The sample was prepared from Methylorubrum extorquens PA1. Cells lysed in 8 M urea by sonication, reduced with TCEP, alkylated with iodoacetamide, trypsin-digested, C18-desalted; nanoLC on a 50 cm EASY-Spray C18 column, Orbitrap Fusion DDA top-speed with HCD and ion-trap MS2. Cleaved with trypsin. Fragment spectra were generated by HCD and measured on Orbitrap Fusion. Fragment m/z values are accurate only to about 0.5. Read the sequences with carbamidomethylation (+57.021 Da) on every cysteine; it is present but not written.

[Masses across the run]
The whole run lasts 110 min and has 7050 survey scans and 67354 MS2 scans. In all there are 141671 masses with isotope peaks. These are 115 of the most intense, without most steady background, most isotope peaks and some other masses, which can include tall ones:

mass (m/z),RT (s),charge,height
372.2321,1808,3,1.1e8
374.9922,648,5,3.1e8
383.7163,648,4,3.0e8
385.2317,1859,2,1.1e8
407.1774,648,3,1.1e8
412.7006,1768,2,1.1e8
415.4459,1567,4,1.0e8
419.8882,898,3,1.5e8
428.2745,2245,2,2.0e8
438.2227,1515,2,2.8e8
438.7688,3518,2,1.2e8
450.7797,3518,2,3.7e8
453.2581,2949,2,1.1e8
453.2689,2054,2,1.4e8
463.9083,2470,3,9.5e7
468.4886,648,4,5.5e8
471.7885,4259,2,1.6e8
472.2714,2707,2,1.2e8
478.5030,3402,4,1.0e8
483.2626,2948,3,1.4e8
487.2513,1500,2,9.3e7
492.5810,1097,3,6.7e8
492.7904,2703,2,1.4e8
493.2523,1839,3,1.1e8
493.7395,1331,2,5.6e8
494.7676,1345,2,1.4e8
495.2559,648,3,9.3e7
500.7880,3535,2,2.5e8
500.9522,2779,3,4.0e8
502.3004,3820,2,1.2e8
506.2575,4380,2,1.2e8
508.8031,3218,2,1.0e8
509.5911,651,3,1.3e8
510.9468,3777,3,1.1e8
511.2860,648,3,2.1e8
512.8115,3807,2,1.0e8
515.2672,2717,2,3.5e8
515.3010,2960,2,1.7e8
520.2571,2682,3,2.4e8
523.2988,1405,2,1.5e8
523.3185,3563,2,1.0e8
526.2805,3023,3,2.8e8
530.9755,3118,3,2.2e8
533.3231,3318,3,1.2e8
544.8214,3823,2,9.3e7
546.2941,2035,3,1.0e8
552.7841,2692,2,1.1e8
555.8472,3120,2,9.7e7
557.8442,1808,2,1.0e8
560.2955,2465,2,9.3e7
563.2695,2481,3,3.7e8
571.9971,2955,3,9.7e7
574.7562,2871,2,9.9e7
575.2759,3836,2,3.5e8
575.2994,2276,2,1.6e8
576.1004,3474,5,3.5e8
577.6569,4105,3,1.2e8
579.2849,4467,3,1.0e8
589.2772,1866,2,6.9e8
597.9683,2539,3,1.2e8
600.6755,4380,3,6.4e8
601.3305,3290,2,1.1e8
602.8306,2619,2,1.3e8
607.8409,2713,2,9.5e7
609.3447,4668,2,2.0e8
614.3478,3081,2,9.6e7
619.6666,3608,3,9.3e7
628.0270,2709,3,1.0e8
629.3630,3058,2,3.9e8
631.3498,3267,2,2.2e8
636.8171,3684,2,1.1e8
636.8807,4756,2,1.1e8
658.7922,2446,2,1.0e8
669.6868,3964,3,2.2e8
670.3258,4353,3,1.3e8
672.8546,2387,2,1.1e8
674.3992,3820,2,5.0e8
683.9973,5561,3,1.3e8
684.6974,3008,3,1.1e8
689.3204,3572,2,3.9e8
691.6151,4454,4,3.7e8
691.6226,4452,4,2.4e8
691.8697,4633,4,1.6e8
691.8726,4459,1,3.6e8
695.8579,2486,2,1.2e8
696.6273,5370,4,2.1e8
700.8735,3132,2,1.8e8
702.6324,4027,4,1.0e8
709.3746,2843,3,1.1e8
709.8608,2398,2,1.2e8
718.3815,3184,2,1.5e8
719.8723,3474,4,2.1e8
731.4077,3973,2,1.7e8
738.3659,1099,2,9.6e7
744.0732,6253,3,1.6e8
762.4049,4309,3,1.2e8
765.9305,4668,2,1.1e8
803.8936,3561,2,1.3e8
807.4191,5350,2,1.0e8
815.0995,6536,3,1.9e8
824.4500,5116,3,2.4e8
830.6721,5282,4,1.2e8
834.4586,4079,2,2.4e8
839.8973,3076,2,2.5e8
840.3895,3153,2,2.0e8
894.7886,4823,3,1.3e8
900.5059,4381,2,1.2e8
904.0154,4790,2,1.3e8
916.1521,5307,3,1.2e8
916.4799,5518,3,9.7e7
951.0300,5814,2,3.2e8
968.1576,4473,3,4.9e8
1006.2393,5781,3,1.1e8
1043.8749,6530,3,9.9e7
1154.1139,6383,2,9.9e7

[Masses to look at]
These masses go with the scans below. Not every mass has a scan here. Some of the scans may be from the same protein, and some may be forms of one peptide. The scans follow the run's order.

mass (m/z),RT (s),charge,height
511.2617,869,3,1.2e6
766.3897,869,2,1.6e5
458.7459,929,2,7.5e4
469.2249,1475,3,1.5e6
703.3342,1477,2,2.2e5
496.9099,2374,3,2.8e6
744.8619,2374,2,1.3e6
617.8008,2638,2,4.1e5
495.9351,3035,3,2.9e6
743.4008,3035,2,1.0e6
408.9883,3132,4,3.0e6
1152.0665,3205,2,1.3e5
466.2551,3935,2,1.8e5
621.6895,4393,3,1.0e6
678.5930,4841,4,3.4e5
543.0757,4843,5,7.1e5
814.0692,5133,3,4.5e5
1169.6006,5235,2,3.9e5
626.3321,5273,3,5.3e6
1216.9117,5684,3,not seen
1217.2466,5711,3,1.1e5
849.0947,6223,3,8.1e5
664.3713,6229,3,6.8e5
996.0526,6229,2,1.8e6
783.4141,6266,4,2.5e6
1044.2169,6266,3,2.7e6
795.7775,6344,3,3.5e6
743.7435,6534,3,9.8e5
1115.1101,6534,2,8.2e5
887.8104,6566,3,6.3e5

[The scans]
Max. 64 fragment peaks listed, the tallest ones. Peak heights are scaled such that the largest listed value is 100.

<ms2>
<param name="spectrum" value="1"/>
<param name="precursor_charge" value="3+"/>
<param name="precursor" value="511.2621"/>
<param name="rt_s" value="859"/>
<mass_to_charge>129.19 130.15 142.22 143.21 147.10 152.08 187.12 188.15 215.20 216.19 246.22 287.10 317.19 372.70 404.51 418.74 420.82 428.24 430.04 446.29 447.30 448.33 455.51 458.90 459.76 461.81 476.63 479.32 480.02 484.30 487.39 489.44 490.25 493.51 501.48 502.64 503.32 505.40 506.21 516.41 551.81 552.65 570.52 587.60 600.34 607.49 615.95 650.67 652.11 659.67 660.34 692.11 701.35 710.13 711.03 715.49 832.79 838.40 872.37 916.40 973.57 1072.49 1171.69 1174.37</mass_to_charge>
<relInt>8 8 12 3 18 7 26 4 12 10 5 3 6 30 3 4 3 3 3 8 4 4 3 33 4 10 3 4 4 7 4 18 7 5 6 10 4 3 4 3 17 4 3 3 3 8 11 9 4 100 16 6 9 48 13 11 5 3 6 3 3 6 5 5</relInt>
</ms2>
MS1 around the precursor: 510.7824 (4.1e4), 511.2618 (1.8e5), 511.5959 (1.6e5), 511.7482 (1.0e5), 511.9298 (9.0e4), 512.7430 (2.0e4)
Putative IDs: {"LTSQADARQDEAVK": "very high"}
From: Transaldolase (tal, A0A2N9AJL0, Methylorubrum extorquens)
Peak identities:
129.19 y1-H2O+
147.10 y1+
187.12 a2+
215.20 b2+
246.22 y2+
317.19 y3+
428.24 y4-H2O+
446.29 y4+
458.90 y8++
484.30 b5-NH3+
516.41 y9++
551.81 y10++
615.95 y11++
650.67 y12-H2O++ or y12-NH3++
659.67 y12++
710.13 y13++
916.40 y8+

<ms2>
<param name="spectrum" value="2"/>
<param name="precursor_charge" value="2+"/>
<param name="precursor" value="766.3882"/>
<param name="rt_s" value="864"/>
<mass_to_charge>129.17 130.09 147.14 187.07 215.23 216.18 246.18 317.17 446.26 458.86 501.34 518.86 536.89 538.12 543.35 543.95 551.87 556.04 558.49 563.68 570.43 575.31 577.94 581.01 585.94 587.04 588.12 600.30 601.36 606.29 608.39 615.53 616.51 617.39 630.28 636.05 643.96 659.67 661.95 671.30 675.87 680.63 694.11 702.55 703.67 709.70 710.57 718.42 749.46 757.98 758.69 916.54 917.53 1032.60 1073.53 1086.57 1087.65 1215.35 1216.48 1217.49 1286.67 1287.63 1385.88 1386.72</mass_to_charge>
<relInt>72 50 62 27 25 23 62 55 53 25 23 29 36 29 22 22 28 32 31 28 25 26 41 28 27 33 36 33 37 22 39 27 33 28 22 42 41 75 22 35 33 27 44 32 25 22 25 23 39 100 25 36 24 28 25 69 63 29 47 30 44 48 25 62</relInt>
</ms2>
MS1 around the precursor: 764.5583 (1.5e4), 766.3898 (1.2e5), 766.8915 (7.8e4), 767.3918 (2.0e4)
Same neutral mass as scan 1, in a different charge state and at about the same time. Shared peaks include that scan's y1+, y2+, y3+, y4+, y8+, y8++, y10++ and y12++.
Putative IDs: {"LTSQADARQDEAVK": "very high"}
From: Transaldolase (tal, A0A2N9AJL0, Methylorubrum extorquens)
Peak identities:
129.17 y1-H2O+
147.14 y1+
187.07 a2+
215.23 b2+
246.18 y2+
317.17 y3+
446.26 y4+
458.86 y8++
501.34 b5+
543.35 y5-H2O+
543.95 b10++
551.87 y10++
608.39 b11++
643.96 b12++
659.67 y12++
916.54 y8+
917.53 y8+ 13C
1086.57 b10+
1286.67 b12+

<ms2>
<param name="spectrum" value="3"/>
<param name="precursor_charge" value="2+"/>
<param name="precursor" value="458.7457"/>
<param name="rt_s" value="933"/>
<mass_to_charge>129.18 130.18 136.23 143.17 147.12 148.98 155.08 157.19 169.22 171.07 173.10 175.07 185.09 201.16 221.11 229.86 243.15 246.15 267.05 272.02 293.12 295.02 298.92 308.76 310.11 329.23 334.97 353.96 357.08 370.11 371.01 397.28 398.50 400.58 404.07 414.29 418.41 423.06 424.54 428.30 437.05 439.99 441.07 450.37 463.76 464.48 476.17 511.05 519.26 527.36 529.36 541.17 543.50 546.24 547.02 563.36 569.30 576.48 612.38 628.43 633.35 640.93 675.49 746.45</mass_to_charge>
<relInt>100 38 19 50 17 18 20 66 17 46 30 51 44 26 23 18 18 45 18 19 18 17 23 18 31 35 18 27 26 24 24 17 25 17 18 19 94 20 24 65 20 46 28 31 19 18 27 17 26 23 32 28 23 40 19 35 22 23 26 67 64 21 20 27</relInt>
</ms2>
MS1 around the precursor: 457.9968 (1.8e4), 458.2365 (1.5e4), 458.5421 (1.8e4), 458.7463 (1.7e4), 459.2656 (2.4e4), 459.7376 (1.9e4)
Putative IDs: {"AVLSQGDAR": "high"}
From: Transaldolase (tal, A0A2N9AJL0, Methylorubrum extorquens)
Peak identities:
143.17 a2+
157.19 y1-H2O+
171.07 b2+
175.07 y1+
246.15 y2+
546.24 y5+
633.35 y6+
746.45 y7+

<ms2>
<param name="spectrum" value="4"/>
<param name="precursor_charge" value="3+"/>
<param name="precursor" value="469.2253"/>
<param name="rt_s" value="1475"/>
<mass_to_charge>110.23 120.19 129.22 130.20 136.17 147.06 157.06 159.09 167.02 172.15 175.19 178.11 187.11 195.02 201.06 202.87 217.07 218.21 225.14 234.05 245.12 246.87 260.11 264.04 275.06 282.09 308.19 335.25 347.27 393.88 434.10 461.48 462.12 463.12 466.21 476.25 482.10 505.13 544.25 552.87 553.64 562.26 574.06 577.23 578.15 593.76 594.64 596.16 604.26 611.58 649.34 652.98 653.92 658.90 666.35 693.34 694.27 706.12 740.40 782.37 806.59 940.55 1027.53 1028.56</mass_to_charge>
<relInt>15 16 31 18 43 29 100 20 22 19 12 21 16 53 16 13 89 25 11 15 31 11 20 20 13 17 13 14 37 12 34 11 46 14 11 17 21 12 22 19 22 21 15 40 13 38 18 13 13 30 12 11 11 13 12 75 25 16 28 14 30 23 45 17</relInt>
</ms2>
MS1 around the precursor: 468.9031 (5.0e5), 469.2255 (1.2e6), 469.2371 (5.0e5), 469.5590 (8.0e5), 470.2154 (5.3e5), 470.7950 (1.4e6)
Putative IDs: {"AIGHSAEYDDSLK": "very high"}
From: Transaldolase (tal, A0A2N9AJL0, Methylorubrum extorquens)
Peak identities:
110.23 imm(H)
129.22 y1-H2O+
136.17 imm(Y)
147.06 y1+
157.06 a2+
260.11 y2+
347.27 y3+
462.12 y4+
463.12 y4+ 13C
466.21 b5+
574.06 b11++ or y10-H2O++
577.23 y5+
578.15 y5+ 13C
611.58 y11++
666.35 b7+
740.40 y6+
940.55 y8+
1027.53 y9+
1028.56 y9+ 13C

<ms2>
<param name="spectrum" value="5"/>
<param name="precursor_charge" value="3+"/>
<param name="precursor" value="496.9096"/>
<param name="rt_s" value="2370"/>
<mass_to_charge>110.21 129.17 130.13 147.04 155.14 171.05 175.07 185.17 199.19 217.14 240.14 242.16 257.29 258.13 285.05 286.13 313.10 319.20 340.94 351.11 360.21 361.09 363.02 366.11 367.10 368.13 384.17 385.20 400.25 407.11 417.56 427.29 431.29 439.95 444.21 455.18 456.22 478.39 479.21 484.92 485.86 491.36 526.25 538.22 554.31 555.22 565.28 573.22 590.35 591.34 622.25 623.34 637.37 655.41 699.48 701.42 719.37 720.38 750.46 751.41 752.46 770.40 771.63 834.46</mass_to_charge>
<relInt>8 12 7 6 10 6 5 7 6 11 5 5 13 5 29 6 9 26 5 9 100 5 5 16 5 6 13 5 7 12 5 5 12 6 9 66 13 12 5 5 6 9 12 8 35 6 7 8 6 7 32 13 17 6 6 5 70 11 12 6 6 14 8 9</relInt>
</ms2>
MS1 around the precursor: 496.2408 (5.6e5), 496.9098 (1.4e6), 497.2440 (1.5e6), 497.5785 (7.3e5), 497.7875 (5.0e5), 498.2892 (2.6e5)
Putative IDs: {"HFVAVTDPGSAMEK": "very high"}
From: Transaldolase (tal, A0A2N9AJL0, Methylorubrum extorquens)
Peak identities:
129.17 y1-H2O+
147.04 y1+
285.05 b2+
351.11 y7-H2O++
360.21 y7++
366.11 b3-H2O+
367.10 b3-H2O+ 13C
384.17 b3+
385.20 b3+ 13C
407.11 y3+
417.56 y8++
455.18 b4+
456.22 b4+ 13C
526.25 a5+
554.31 b5+
555.22 b5+ 13C
565.28 y5+
622.25 y6+
623.34 y6+ 13C
637.37 b6-H2O+
655.41 b6+
719.37 y7+
720.38 y7+ 13C
770.40 b7+
834.46 y8+

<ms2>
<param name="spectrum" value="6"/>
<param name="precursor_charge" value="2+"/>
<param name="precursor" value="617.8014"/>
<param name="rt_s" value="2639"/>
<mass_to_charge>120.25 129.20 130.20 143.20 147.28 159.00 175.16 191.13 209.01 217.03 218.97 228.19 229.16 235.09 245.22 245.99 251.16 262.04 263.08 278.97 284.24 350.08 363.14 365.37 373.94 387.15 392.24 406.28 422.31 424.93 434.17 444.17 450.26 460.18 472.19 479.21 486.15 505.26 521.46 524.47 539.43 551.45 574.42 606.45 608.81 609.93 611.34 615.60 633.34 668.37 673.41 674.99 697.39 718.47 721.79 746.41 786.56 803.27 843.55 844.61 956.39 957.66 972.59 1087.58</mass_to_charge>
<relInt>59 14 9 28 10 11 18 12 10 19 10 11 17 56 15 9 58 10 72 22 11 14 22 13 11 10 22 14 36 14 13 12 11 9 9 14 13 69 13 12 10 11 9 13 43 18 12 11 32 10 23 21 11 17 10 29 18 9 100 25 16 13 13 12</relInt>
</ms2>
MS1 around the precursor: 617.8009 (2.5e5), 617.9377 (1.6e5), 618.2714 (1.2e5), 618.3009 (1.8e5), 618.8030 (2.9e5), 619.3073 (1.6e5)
Putative IDs: {"FDEPLQAATDK": "very high"}
From: Transaldolase (tal, A0A2N9AJL0, Methylorubrum extorquens)
Peak identities:
129.20 y1-H2O+
235.09 a2+
262.04 y2+
263.08 b2+
363.14 y3+
392.24 b3+
422.31 y8++
434.17 y4+
505.26 y5+
608.81 precursor-H2O++
633.34 y6+
746.41 y7+
843.55 y8+
844.61 y8+ 13C
956.39 b9-NH3+
972.59 y9+
1087.58 y10+

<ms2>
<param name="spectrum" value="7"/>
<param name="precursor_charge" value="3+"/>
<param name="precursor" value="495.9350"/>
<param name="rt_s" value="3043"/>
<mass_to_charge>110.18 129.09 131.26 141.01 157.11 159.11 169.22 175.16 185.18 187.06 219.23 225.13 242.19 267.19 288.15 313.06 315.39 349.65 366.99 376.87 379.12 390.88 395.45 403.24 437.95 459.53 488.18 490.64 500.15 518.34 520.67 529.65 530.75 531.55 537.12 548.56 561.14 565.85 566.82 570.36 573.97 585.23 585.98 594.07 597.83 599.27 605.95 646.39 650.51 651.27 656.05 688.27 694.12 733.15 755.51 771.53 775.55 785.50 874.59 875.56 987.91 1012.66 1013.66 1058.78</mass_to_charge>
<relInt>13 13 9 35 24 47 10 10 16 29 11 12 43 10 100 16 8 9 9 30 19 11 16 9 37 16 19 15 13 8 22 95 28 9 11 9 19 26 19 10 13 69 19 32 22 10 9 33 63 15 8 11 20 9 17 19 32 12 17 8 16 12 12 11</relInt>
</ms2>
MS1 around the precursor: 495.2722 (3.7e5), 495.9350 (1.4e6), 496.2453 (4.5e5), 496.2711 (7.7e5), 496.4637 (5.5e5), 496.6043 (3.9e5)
Putative IDs: {"GELQALVEKDDLR": "very high"}
From: Transaldolase (tal, A0A2N9AJL0, Methylorubrum extorquens)
Peak identities:
157.11 y1-H2O+
159.11 a2+
175.16 y1+
187.06 b2+
288.15 y2+
403.24 y3+
437.95 y7++
518.34 y4+
529.65 y9++
594.07 y10++
646.39 y5+
650.51 y11++
775.55 y6+
874.59 y7+
875.56 y7+ 13C
1058.78 y9+

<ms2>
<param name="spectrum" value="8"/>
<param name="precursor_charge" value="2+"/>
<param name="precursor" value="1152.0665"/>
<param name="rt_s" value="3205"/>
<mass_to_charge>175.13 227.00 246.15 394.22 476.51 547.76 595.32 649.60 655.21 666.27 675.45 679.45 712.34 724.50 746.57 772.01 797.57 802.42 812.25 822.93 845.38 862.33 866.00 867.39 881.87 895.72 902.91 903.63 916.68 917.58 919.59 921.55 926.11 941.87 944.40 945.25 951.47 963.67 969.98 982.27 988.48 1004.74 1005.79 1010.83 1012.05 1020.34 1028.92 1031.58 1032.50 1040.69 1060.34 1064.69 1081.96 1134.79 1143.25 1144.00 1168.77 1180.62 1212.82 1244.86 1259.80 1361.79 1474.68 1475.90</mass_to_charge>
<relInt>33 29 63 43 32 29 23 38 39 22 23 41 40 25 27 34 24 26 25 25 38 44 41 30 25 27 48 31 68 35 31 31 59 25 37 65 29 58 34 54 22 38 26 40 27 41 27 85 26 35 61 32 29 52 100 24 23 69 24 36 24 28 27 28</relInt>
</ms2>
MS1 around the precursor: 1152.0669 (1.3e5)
Compared with scan 4, the neutral mass is about 897.46 Da heavier. The peaks in common include that scan's b7+. Moved by the same mass, divided by the ion's charge: that scan's y3+ to 1244.86 (y12+ here), y5+ to 1474.68 (y14+ here), y11++ to 1060.34 (y20++ here).
Putative IDs: {"AIGHSAEYDDSLKAVLSQGDAR": "very high"}
From: Transaldolase (tal, A0A2N9AJL0, Methylorubrum extorquens)
Peak identities:
175.13 y1+
246.15 y2+
666.27 b7+
746.57 y7+
845.38 y8+
916.68 y9+
917.58 y9+ 13C
919.59 y17++
944.40 b9+
1031.58 y19++
1060.34 y20++
1143.25 precursor-H2O++
1244.86 y12+
1259.80 b12+
1474.68 y14+

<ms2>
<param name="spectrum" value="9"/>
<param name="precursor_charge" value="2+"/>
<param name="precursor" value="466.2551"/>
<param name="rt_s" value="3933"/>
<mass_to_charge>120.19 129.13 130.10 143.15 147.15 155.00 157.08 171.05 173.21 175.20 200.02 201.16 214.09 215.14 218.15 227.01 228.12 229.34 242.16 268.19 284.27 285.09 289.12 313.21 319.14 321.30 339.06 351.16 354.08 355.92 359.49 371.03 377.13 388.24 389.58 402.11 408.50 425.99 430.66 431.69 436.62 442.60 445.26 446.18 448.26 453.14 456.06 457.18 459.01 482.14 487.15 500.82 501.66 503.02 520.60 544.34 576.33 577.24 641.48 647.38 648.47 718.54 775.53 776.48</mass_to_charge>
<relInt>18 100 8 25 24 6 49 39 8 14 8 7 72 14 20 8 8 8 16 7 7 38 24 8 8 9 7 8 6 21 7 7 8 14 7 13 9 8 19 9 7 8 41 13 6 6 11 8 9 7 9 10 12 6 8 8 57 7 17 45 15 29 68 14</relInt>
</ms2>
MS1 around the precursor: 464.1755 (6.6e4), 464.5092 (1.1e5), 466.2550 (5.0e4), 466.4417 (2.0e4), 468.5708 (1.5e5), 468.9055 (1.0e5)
Putative IDs: {"[+43.0058]-LGAAMGVAAK": "high"}
From: Transaldolase (tal, A0A2N9AJL0, Methylorubrum extorquens)
Peak identities:
129.13 a1+
147.15 y1+
157.08 b1+
214.09 b2+
218.15 y2+
285.09 b3+
289.12 y3+
388.24 y4+
445.26 y5+
446.18 y5+ 13C
487.15 b5+
544.34 b6+
576.33 y6+
577.24 y6+ 13C
647.38 y7+
648.47 y7+ 13C
775.53 y9+
776.48 y9+ 13C

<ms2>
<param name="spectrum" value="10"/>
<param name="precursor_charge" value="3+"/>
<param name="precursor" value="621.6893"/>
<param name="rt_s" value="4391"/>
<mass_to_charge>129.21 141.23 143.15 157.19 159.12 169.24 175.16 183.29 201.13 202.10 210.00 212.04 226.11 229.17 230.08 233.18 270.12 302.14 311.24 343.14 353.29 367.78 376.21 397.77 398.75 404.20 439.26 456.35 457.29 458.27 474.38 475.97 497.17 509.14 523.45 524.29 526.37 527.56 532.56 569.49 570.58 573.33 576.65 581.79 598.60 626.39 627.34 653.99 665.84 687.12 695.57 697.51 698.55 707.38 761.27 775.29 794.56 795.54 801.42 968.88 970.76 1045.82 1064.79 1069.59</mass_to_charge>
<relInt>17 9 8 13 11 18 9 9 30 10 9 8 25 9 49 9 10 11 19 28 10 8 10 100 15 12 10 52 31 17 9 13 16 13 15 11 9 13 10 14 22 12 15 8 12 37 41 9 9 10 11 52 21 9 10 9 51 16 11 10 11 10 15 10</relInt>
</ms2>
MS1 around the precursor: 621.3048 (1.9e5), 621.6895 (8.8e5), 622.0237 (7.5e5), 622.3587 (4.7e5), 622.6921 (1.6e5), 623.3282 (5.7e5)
Putative IDs: {"DNLMVKVPATPAGLPAIR": "very high"}
From: Transaldolase (tal, A0A2N9AJL0, Methylorubrum extorquens)
Peak identities:
157.19 y1-H2O+
175.16 y1+
212.04 b2-H2O+
230.08 b2+
343.14 b3+
397.77 y8++
456.35 y4+
474.38 b4+
532.56 y11++
569.49 y5+
573.33 b5+
581.79 y12++
626.39 y6+
695.57 y14++ or b14-H2O++
697.51 y7+
698.55 y7+ 13C
761.27 y15++
794.56 y8+
795.54 y8+ 13C
1069.59 b10+

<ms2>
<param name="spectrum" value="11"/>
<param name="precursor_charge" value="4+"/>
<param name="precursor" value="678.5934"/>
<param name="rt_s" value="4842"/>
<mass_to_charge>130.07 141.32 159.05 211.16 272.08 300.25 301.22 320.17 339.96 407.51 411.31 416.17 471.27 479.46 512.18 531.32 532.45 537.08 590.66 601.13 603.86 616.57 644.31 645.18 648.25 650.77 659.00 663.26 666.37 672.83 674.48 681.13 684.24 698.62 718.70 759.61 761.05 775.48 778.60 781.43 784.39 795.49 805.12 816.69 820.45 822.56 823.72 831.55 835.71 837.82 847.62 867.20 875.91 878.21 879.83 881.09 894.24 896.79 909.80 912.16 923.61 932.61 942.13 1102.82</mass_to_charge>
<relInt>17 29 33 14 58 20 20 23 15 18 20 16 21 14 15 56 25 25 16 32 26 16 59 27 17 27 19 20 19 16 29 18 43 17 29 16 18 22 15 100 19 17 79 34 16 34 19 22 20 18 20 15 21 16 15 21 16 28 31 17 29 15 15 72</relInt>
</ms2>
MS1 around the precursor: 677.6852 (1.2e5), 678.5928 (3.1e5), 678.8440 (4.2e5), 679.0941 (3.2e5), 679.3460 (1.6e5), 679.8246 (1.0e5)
Putative IDs: {"LWAHDATVWTGRDEDKWLGWLR": "very high"}
From: Transaldolase (tal, A0A2N9AJL0, Methylorubrum extorquens)
Peak identities:
159.05 imm(W)
272.08 a2+
300.25 b2+
531.32 y4+
532.45 y4+ 13C
644.31 y5+
645.18 y5+ 13C
666.37 a6+
781.43 y19+++
795.49 b7+
805.12 y20+++
816.69 y13++
909.80 y14++
932.61 b16-H2O++
1102.82 y18++

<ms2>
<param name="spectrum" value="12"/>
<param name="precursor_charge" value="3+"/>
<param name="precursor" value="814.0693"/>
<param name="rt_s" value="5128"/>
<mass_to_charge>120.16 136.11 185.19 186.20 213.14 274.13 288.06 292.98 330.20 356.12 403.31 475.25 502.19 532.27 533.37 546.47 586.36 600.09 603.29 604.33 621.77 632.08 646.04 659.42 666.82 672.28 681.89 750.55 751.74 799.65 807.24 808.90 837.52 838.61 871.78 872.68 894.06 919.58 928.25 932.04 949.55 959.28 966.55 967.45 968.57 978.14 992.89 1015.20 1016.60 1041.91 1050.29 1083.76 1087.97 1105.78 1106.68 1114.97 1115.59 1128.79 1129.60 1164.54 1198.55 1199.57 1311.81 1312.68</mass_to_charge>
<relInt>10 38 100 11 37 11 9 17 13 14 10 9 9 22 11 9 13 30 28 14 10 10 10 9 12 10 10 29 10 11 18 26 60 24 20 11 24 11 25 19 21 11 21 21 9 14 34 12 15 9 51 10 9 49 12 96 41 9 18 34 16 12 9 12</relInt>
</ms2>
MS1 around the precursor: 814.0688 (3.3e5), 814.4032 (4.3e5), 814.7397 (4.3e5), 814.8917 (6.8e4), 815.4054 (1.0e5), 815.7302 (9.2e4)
Putative IDs: {"IVEDELERVDLYESFAEEVR": "very high"}
From: Transaldolase (tal, A0A2N9AJL0, Methylorubrum extorquens)
Peak identities:
120.16 imm(F)
136.11 imm(Y)
185.19 a2+
213.14 b2+
274.13 y2+
403.31 y3+
532.27 y4+
586.36 b5+
600.09 b10++
603.29 y5+
604.33 y5+ 13C
621.77 y10++
750.55 y6+
751.74 y6+ 13C
807.24 y13++
837.52 y7+
838.61 y7+ 13C
871.78 y14++
928.25 y15++
949.55 y8-NH3+
966.55 y8+
967.45 b8-NH3+
968.57 b8-NH3+ 13C
992.89 y16++
1050.29 y17++
1083.76 b9+
1105.78 y18-H2O++
1114.97 y18++
1129.60 y9+
1164.54 y19++
1198.55 b10+
1199.57 b10+ 13C
1311.81 b11+

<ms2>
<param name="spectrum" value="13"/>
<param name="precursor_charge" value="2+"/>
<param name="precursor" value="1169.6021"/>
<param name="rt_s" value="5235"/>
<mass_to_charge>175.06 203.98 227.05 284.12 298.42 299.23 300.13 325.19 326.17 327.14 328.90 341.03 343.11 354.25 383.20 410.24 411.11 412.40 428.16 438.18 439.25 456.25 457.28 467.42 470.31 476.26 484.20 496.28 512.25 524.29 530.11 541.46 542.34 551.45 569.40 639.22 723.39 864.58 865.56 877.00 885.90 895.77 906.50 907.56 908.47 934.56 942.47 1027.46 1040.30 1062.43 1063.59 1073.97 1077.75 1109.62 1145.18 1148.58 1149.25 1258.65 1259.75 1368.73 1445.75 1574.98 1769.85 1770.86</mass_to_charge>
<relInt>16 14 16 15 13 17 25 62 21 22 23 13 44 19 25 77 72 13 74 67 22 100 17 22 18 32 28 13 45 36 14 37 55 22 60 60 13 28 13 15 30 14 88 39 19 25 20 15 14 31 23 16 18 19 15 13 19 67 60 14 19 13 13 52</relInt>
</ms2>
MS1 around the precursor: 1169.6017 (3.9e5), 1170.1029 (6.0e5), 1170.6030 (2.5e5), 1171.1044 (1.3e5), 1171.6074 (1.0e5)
Putative IDs: {"EGVGIIPVEGEPVGVPAVYGEDR": "high"}
From: Transaldolase (tal, A0A2N9AJL0, Methylorubrum extorquens)
Peak identities:
175.06 y1+
325.19 b4-H2O+
343.11 b4+
428.16 a5+
438.18 b5-H2O+
439.25 b5-H2O+ 13C
456.25 b5+
457.28 b5+ 13C
476.26 y4+
551.45 b6-H2O+
569.40 b6+
639.22 y5+
885.90 y17++
906.50 y8+
907.56 y8+ 13C
942.47 y18++
1062.43 y10+
1063.59 y10+ 13C
1258.65 y12+
1259.75 y12+ 13C
1769.85 y17+

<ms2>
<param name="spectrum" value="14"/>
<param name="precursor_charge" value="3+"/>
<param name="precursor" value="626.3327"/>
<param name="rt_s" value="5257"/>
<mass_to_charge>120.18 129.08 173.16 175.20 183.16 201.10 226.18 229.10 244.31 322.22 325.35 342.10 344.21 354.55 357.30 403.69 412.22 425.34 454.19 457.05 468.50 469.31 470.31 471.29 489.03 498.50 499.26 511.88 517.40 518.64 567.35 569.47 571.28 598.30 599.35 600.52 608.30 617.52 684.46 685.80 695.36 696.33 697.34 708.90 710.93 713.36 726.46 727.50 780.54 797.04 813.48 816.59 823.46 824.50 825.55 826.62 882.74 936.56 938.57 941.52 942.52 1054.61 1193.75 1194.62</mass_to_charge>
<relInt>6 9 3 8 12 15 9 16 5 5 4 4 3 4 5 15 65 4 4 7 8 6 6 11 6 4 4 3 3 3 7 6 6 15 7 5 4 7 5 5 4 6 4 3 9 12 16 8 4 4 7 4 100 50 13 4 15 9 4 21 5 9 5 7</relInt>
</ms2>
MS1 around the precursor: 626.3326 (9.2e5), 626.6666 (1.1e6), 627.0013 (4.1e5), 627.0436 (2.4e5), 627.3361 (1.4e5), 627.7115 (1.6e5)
Putative IDs: {"IDLDKVEQLPQEFFR": "very high"}
From: Transaldolase (tal, A0A2N9AJL0, Methylorubrum extorquens)
Peak identities:
120.18 imm(F)
175.20 y1+
201.10 a2+
229.10 b2+
322.22 y2+
342.10 b3+
412.22 y6++
468.50 y11-H2O+++ or y7++
471.29 b8++
598.30 y4+
599.35 y4+ 13C
684.46 b6+
710.93 y11++
726.46 y5+
727.50 y5+ 13C
813.48 b7+
823.46 y6+
824.50 y6+ 13C
882.74 y14++
936.56 y7+
941.52 b8+
942.52 b8+ 13C
1054.61 b9+
1193.75 y9+

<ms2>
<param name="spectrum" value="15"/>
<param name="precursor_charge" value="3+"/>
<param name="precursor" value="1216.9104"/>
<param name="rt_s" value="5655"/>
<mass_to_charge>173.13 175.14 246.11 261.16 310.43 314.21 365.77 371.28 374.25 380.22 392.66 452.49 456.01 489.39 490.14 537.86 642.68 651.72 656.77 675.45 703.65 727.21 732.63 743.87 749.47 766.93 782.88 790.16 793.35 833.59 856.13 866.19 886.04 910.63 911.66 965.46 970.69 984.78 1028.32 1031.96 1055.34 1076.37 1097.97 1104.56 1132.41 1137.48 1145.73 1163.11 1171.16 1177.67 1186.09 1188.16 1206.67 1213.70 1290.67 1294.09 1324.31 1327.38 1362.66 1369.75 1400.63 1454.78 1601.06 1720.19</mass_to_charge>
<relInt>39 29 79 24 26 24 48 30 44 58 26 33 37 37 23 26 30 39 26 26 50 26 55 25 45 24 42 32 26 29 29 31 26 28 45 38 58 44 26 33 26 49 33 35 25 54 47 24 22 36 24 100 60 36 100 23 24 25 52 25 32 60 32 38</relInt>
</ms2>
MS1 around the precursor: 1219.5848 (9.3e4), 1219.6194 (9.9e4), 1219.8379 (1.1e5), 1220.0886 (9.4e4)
Putative IDs: {"RVYDTSDGADGYVSLEVSPYLALDTEETLNEAR": "high"}
From: Transaldolase (tal, A0A2N9AJL0, Methylorubrum extorquens)
Peak identities:
175.14 y1+
246.11 y2+
489.39 y4+
703.65 y6+
743.87 b14++
856.13 b16-H2O++
911.66 y16++
965.46 b9+
1137.48 b11+
1171.16 b22-H2O++
1177.67 y10+
1290.67 y11+
1294.09 b24++

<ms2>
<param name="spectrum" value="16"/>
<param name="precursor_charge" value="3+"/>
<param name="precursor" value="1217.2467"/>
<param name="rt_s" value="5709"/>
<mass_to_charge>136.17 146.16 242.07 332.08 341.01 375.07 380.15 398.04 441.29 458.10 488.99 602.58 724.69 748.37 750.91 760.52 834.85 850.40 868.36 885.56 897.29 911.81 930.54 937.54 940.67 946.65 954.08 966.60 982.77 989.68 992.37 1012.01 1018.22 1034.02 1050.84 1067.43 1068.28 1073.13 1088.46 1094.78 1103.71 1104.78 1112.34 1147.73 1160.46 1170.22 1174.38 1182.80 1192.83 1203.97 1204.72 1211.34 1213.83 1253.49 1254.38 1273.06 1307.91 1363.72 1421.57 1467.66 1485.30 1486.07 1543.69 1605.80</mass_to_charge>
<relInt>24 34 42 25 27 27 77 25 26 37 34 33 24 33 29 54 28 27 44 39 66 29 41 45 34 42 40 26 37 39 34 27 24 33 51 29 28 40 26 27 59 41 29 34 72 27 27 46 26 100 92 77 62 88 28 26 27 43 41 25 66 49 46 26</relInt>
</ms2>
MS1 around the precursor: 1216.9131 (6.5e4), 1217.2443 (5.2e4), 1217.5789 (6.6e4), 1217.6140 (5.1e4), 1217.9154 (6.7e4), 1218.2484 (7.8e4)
Putative IDs: no reliable match

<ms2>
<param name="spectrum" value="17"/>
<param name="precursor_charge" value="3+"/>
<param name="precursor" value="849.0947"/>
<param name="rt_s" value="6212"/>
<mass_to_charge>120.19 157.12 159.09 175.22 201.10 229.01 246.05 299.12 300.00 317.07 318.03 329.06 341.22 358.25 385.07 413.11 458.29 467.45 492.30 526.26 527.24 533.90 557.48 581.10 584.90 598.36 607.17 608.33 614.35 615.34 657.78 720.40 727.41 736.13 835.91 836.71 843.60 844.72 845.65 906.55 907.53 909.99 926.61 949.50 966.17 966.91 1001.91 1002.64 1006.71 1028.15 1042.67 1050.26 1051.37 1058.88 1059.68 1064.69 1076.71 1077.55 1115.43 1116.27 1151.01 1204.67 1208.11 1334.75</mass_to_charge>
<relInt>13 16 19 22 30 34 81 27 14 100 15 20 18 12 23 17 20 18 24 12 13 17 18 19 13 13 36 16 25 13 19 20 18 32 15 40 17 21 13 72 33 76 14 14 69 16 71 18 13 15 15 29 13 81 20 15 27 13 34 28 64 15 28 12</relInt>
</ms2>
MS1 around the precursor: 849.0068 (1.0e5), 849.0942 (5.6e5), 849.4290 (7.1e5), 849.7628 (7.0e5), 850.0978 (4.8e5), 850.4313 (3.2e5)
Putative IDs: {"MNALNALFAEHEQAVWLDFVAR": "very high"}
From: Transaldolase (tal, A0A2N9AJL0, Methylorubrum extorquens)
Peak identities:
120.19 imm(F)
157.12 y1-H2O+
159.09 imm(W)
175.22 y1+
229.01 b2-NH3+ or y2-NH3+
246.05 y2+ or b2+
299.12 b3-H2O+
317.07 b3+
413.11 b4-NH3+
492.30 y4+
526.26 b5-H2O+
527.24 b5-NH3+
607.17 y5+ or b11++
720.40 y6+
736.13 y12++
835.91 y14++
906.55 y7+
907.53 y7+ 13C
966.17 y16++
1001.91 y17++
1058.88 y18++
1076.71 y9+
1077.55 y9+ 13C
1115.43 y19++
1151.01 y20++ or b20++
1204.67 y10+
1208.11 y21++

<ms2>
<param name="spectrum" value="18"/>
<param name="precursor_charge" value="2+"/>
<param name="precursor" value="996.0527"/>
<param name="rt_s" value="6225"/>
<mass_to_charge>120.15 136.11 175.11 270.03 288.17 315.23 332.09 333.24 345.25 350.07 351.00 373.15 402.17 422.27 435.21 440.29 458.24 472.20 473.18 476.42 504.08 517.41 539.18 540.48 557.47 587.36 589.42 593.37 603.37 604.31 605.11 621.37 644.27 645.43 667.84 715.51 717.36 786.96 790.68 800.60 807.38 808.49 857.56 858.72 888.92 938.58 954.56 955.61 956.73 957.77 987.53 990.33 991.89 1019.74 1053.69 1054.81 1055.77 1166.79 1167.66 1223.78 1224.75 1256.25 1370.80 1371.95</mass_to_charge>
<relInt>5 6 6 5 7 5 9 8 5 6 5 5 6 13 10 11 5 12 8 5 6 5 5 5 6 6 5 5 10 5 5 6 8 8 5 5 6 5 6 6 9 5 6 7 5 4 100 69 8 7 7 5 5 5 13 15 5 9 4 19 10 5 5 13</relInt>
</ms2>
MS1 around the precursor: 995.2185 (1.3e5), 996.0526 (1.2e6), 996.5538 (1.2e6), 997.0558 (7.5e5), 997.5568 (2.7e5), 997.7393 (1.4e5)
Putative IDs: {"YSVLSAFGLVPAAAAGVEIR": "very high"}
From: Transaldolase (tal, A0A2N9AJL0, Methylorubrum extorquens)
Peak identities:
120.15 imm(F)
175.11 y1+
288.17 y2+
332.09 b3-H2O+
350.07 b3+
435.21 a4+
593.37 a6+
603.37 b6-H2O+
604.31 b6-H2O+ 13C
621.37 b6+
644.27 y6+
715.51 y7+
807.38 b8-H2O+
808.49 b8-H2O+ 13C
857.56 y9+
938.58 b9+
954.56 y10+
955.61 y10+ 13C
1019.74 b10-H2O+
1053.69 y11+
1166.79 y12+
1167.66 y12+ 13C
1223.78 y13+
1224.75 y13+ 13C
1370.80 y14+

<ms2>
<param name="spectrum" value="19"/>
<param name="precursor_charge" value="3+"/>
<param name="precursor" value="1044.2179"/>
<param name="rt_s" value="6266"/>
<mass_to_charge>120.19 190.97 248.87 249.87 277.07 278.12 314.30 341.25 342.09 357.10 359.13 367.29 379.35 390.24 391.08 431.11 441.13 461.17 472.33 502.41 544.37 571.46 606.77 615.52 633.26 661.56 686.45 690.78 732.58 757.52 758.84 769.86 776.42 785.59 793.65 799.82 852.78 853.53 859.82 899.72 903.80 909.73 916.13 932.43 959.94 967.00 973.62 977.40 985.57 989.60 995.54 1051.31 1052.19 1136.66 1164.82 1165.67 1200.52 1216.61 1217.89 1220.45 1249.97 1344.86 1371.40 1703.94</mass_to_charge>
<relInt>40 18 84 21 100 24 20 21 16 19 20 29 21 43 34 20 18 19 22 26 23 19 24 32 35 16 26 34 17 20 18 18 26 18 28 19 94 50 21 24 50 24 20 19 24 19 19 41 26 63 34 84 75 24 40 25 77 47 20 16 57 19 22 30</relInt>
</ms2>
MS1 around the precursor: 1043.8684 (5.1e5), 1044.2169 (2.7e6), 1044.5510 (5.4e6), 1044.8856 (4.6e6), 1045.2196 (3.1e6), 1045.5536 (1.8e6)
Putative IDs: {"FEIATAVAGAVLGINPFDQPDVEASKIETK": "high"}
From: Transaldolase (tal, A0A2N9AJL0, Methylorubrum extorquens)
Peak identities:
120.19 imm(F)
277.07 b2+
359.13 y3-H2O+
390.24 b3+
461.17 b4+
472.33 y4-H2O+
544.37 b5-H2O+
606.77 y16+++
633.26 b6+
732.58 b7+
776.42 y7+
852.78 y15++
909.73 y16++
985.57 y18-H2O++
995.54 y29+++
1051.31 y19++
1164.82 y22++
1200.52 b13+ or y23++
1216.61 y11+
1249.97 y24++
1344.86 y12+
1371.40 y27++
1703.94 y15+

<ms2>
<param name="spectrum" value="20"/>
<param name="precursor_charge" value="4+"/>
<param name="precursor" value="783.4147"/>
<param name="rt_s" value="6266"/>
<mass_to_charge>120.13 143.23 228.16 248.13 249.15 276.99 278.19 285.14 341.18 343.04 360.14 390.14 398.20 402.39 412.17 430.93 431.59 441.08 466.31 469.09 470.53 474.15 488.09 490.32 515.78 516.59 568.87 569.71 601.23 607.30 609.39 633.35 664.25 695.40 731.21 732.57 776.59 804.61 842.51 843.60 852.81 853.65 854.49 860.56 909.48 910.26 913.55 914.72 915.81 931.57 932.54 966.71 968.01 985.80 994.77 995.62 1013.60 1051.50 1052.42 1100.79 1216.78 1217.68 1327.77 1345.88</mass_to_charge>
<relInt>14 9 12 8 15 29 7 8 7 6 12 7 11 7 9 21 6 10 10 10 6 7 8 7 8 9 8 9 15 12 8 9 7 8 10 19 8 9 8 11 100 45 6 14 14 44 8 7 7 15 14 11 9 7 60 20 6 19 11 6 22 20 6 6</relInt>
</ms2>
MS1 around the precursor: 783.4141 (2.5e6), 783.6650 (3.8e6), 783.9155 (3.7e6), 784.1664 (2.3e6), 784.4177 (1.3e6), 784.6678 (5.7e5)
Same neutral mass as scan 19, in a different charge state and at about the same time. Shared peaks include scan 19's b6+, b7+, y7+, y11+, y15++, y16++ and y19++.
Putative IDs: {"FEIATAVAGAVLGINPFDQPDVEASKIETK": "high"}
From: Transaldolase (tal, A0A2N9AJL0, Methylorubrum extorquens)
Peak identities:
120.13 imm(F)
248.13 y2+
249.15 a2+
402.39 b8++
430.93 b9++
466.31 b10++
490.32 y4+
568.87 y15+++
633.35 b6+
732.57 b7+
776.59 y7+
842.51 b9-H2O+
852.81 y15++
860.56 b9+
909.48 y16++
913.55 b10-H2O+
931.57 b10+
985.80 y18-H2O++
994.77 y18++
1013.60 b11-NH3+
1051.50 y19++
1100.79 y20++
1216.78 y11+
1217.68 y11+ 13C
1327.77 y12-NH3+

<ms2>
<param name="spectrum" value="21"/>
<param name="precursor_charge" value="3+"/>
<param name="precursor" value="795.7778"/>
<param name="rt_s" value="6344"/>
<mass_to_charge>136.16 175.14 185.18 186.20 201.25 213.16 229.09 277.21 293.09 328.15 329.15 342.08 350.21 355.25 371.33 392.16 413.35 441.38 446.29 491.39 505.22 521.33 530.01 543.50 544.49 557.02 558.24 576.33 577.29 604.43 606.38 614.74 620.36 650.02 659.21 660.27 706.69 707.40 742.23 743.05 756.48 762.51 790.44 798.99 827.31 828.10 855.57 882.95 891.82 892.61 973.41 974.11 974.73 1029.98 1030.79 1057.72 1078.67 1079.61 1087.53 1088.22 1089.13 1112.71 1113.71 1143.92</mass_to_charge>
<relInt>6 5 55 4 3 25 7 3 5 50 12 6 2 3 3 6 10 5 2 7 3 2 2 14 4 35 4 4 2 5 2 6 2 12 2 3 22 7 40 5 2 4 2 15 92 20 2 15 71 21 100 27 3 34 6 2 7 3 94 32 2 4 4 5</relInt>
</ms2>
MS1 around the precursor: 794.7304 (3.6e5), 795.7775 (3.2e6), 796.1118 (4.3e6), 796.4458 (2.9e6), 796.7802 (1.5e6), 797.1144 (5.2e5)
Putative IDs: {"VIDLYEGLAIADIQAAADVLRR": "very high"}
From: Transaldolase (tal, A0A2N9AJL0, Methylorubrum extorquens)
Peak identities:
136.16 imm(Y)
175.14 y1+
185.18 a2+
213.16 b2+
328.15 b3+
441.38 b4+
543.50 y4+
544.49 y4+ 13C
557.02 y10++
576.33 a5+
604.43 b5+
650.02 y12++
706.69 y13++
742.23 y14++
790.44 b7+
827.31 y16++
882.95 y17-NH3++ or y17-H2O++
891.82 y17++
973.41 y18++
1029.98 y19++
1087.53 b10+
1112.71 y10+

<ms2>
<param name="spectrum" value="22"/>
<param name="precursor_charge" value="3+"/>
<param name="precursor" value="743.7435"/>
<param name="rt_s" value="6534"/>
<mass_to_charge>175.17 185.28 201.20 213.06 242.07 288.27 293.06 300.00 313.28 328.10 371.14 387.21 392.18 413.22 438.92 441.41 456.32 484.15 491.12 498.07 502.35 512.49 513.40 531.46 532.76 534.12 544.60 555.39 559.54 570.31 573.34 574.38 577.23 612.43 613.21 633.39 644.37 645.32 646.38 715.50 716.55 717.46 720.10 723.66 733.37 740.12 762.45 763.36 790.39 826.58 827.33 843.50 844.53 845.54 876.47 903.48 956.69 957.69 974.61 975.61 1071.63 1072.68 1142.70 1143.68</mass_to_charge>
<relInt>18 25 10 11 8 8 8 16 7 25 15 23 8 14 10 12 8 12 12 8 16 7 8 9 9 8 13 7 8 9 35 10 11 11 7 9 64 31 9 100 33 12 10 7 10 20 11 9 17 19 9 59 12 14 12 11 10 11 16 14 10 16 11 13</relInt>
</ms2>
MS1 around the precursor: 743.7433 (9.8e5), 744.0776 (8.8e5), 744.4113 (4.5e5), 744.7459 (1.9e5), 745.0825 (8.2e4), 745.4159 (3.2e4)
Compared with scan 21, the neutral mass is about 156.10 Da lighter. Recurring here: scan 21's b2+, b3+, b4+, b7+ and y1+. Moved by the same mass: scan 21's y4+ to 387.21 (y3+ here), y10+ to 956.69 (y9+ here).
Putative IDs: {"VIDLYEGLAIADIQAAADVLR": "very high"}
From: Transaldolase (tal, A0A2N9AJL0, Methylorubrum extorquens)
Peak identities:
175.17 y1+
213.06 b2+
288.27 y2+
328.10 b3+
387.21 y3+
441.41 b4+
502.35 y4+
544.60 b10++
555.39 y5-H2O+
573.34 y5+
574.38 y5+ 13C
644.37 y6+
645.32 y6+ 13C
715.50 y7+
716.55 y7+ 13C
733.37 b6+
740.12 y15-H2O++
762.45 a7+
790.39 b7+
843.50 y8+
844.53 y8+ 13C
903.48 b8+
956.69 y9+
974.61 b9+
1071.63 y10+
1142.70 y11+

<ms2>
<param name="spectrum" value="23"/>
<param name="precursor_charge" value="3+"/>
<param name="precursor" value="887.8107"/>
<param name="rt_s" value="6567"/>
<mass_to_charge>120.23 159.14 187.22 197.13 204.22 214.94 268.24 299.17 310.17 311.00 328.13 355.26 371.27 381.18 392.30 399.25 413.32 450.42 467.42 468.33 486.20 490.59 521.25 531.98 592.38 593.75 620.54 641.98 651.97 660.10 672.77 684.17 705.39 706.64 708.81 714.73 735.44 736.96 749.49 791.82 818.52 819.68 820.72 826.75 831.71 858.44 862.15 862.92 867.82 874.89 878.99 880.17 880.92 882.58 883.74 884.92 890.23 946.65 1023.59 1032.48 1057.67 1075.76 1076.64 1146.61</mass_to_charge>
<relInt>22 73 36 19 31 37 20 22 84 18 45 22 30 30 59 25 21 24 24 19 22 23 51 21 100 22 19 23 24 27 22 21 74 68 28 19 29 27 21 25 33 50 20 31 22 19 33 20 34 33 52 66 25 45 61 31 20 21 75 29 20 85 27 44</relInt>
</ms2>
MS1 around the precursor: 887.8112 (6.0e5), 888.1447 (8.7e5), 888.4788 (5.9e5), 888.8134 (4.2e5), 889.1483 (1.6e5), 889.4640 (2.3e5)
Putative IDs: {"ITIIASPGIGTFGTWAEQLIAESTGK": "very high"}
From: Transaldolase (tal, A0A2N9AJL0, Methylorubrum extorquens)
Peak identities:
120.23 imm(F)
159.14 imm(W)
187.22 a2+
204.22 y2+
328.13 b3+
392.30 y4+
413.32 a4+
521.25 y5+
592.38 y6+
705.39 y7+
735.44 b8-H2O+
736.96 y14-H2O++
749.49 b15-H2O++
818.52 y8+
819.68 y15++
858.44 b17++
946.65 y9+
1032.48 y20++
1057.67 y10-H2O+
1075.76 y21++ or y10+
1146.61 y11+

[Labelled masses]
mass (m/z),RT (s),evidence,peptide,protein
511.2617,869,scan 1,LTSQADARQDEAVK,tal
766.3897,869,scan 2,LTSQADARQDEAVK,tal
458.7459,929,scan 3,AVLSQGDAR,tal
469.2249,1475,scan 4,AIGHSAEYDDSLK,tal
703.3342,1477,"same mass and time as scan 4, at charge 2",AIGHSAEYDDSLK,tal
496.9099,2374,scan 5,HFVAVTDPGSAMEK,tal
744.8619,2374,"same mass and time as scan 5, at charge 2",HFVAVTDPGSAMEK,tal
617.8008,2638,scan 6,FDEPLQAATDK,tal
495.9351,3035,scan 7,GELQALVEKDDLR,tal
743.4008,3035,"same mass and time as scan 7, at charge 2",GELQALVEKDDLR,tal
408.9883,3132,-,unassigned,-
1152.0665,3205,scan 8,AIGHSAEYDDSLKAVLSQGDAR,tal
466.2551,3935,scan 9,[+43.0058]-LGAAMGVAAK,tal
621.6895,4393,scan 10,DNLMVKVPATPAGLPAIR,tal
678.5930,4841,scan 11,LWAHDATVWTGRDEDKWLGWLR,tal
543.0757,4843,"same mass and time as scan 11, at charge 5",LWAHDATVWTGRDEDKWLGWLR,tal
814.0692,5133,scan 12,IVEDELERVDLYESFAEEVR,tal
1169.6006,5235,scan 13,EGVGIIPVEGEPVGVPAVYGEDR,tal
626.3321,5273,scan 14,IDLDKVEQLPQEFFR,tal
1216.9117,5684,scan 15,RVYDTSDGADGYVSLEVSPYLALDTEETLNEAR,tal
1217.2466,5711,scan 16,unassigned,-
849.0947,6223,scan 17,MNALNALFAEHEQAVWLDFVAR,tal
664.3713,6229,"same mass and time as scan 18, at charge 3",YSVLSAFGLVPAAAAGVEIR,tal
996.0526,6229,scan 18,YSVLSAFGLVPAAAAGVEIR,tal
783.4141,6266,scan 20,FEIATAVAGAVLGINPFDQPDVEASKIETK,tal
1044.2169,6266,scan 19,FEIATAVAGAVLGINPFDQPDVEASKIETK,tal
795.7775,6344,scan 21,VIDLYEGLAIADIQAAADVLRR,tal
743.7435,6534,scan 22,VIDLYEGLAIADIQAAADVLR,tal
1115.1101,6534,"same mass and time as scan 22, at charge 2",VIDLYEGLAIADIQAAADVLR,tal
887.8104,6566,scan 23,ITIIASPGIGTFGTWAEQLIAESTGK,tal

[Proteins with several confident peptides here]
- Scans 1, 2, 3, 4, 5, 6, 7, 8, 9, 10, 11, 12, 13, 14, 15, 17, 18, 19, 20, 21, 22 and 23: 20 peptides of Transaldolase (tal, A0A2N9AJL0, Methylorubrum extorquens). These scans cover residues 1-22, 28-40, 52-127, 136-153, 377-387, 401-442, 537-550, 571-590, 617-626, 633-681, 688-701 and 713-757 of its 941 residues.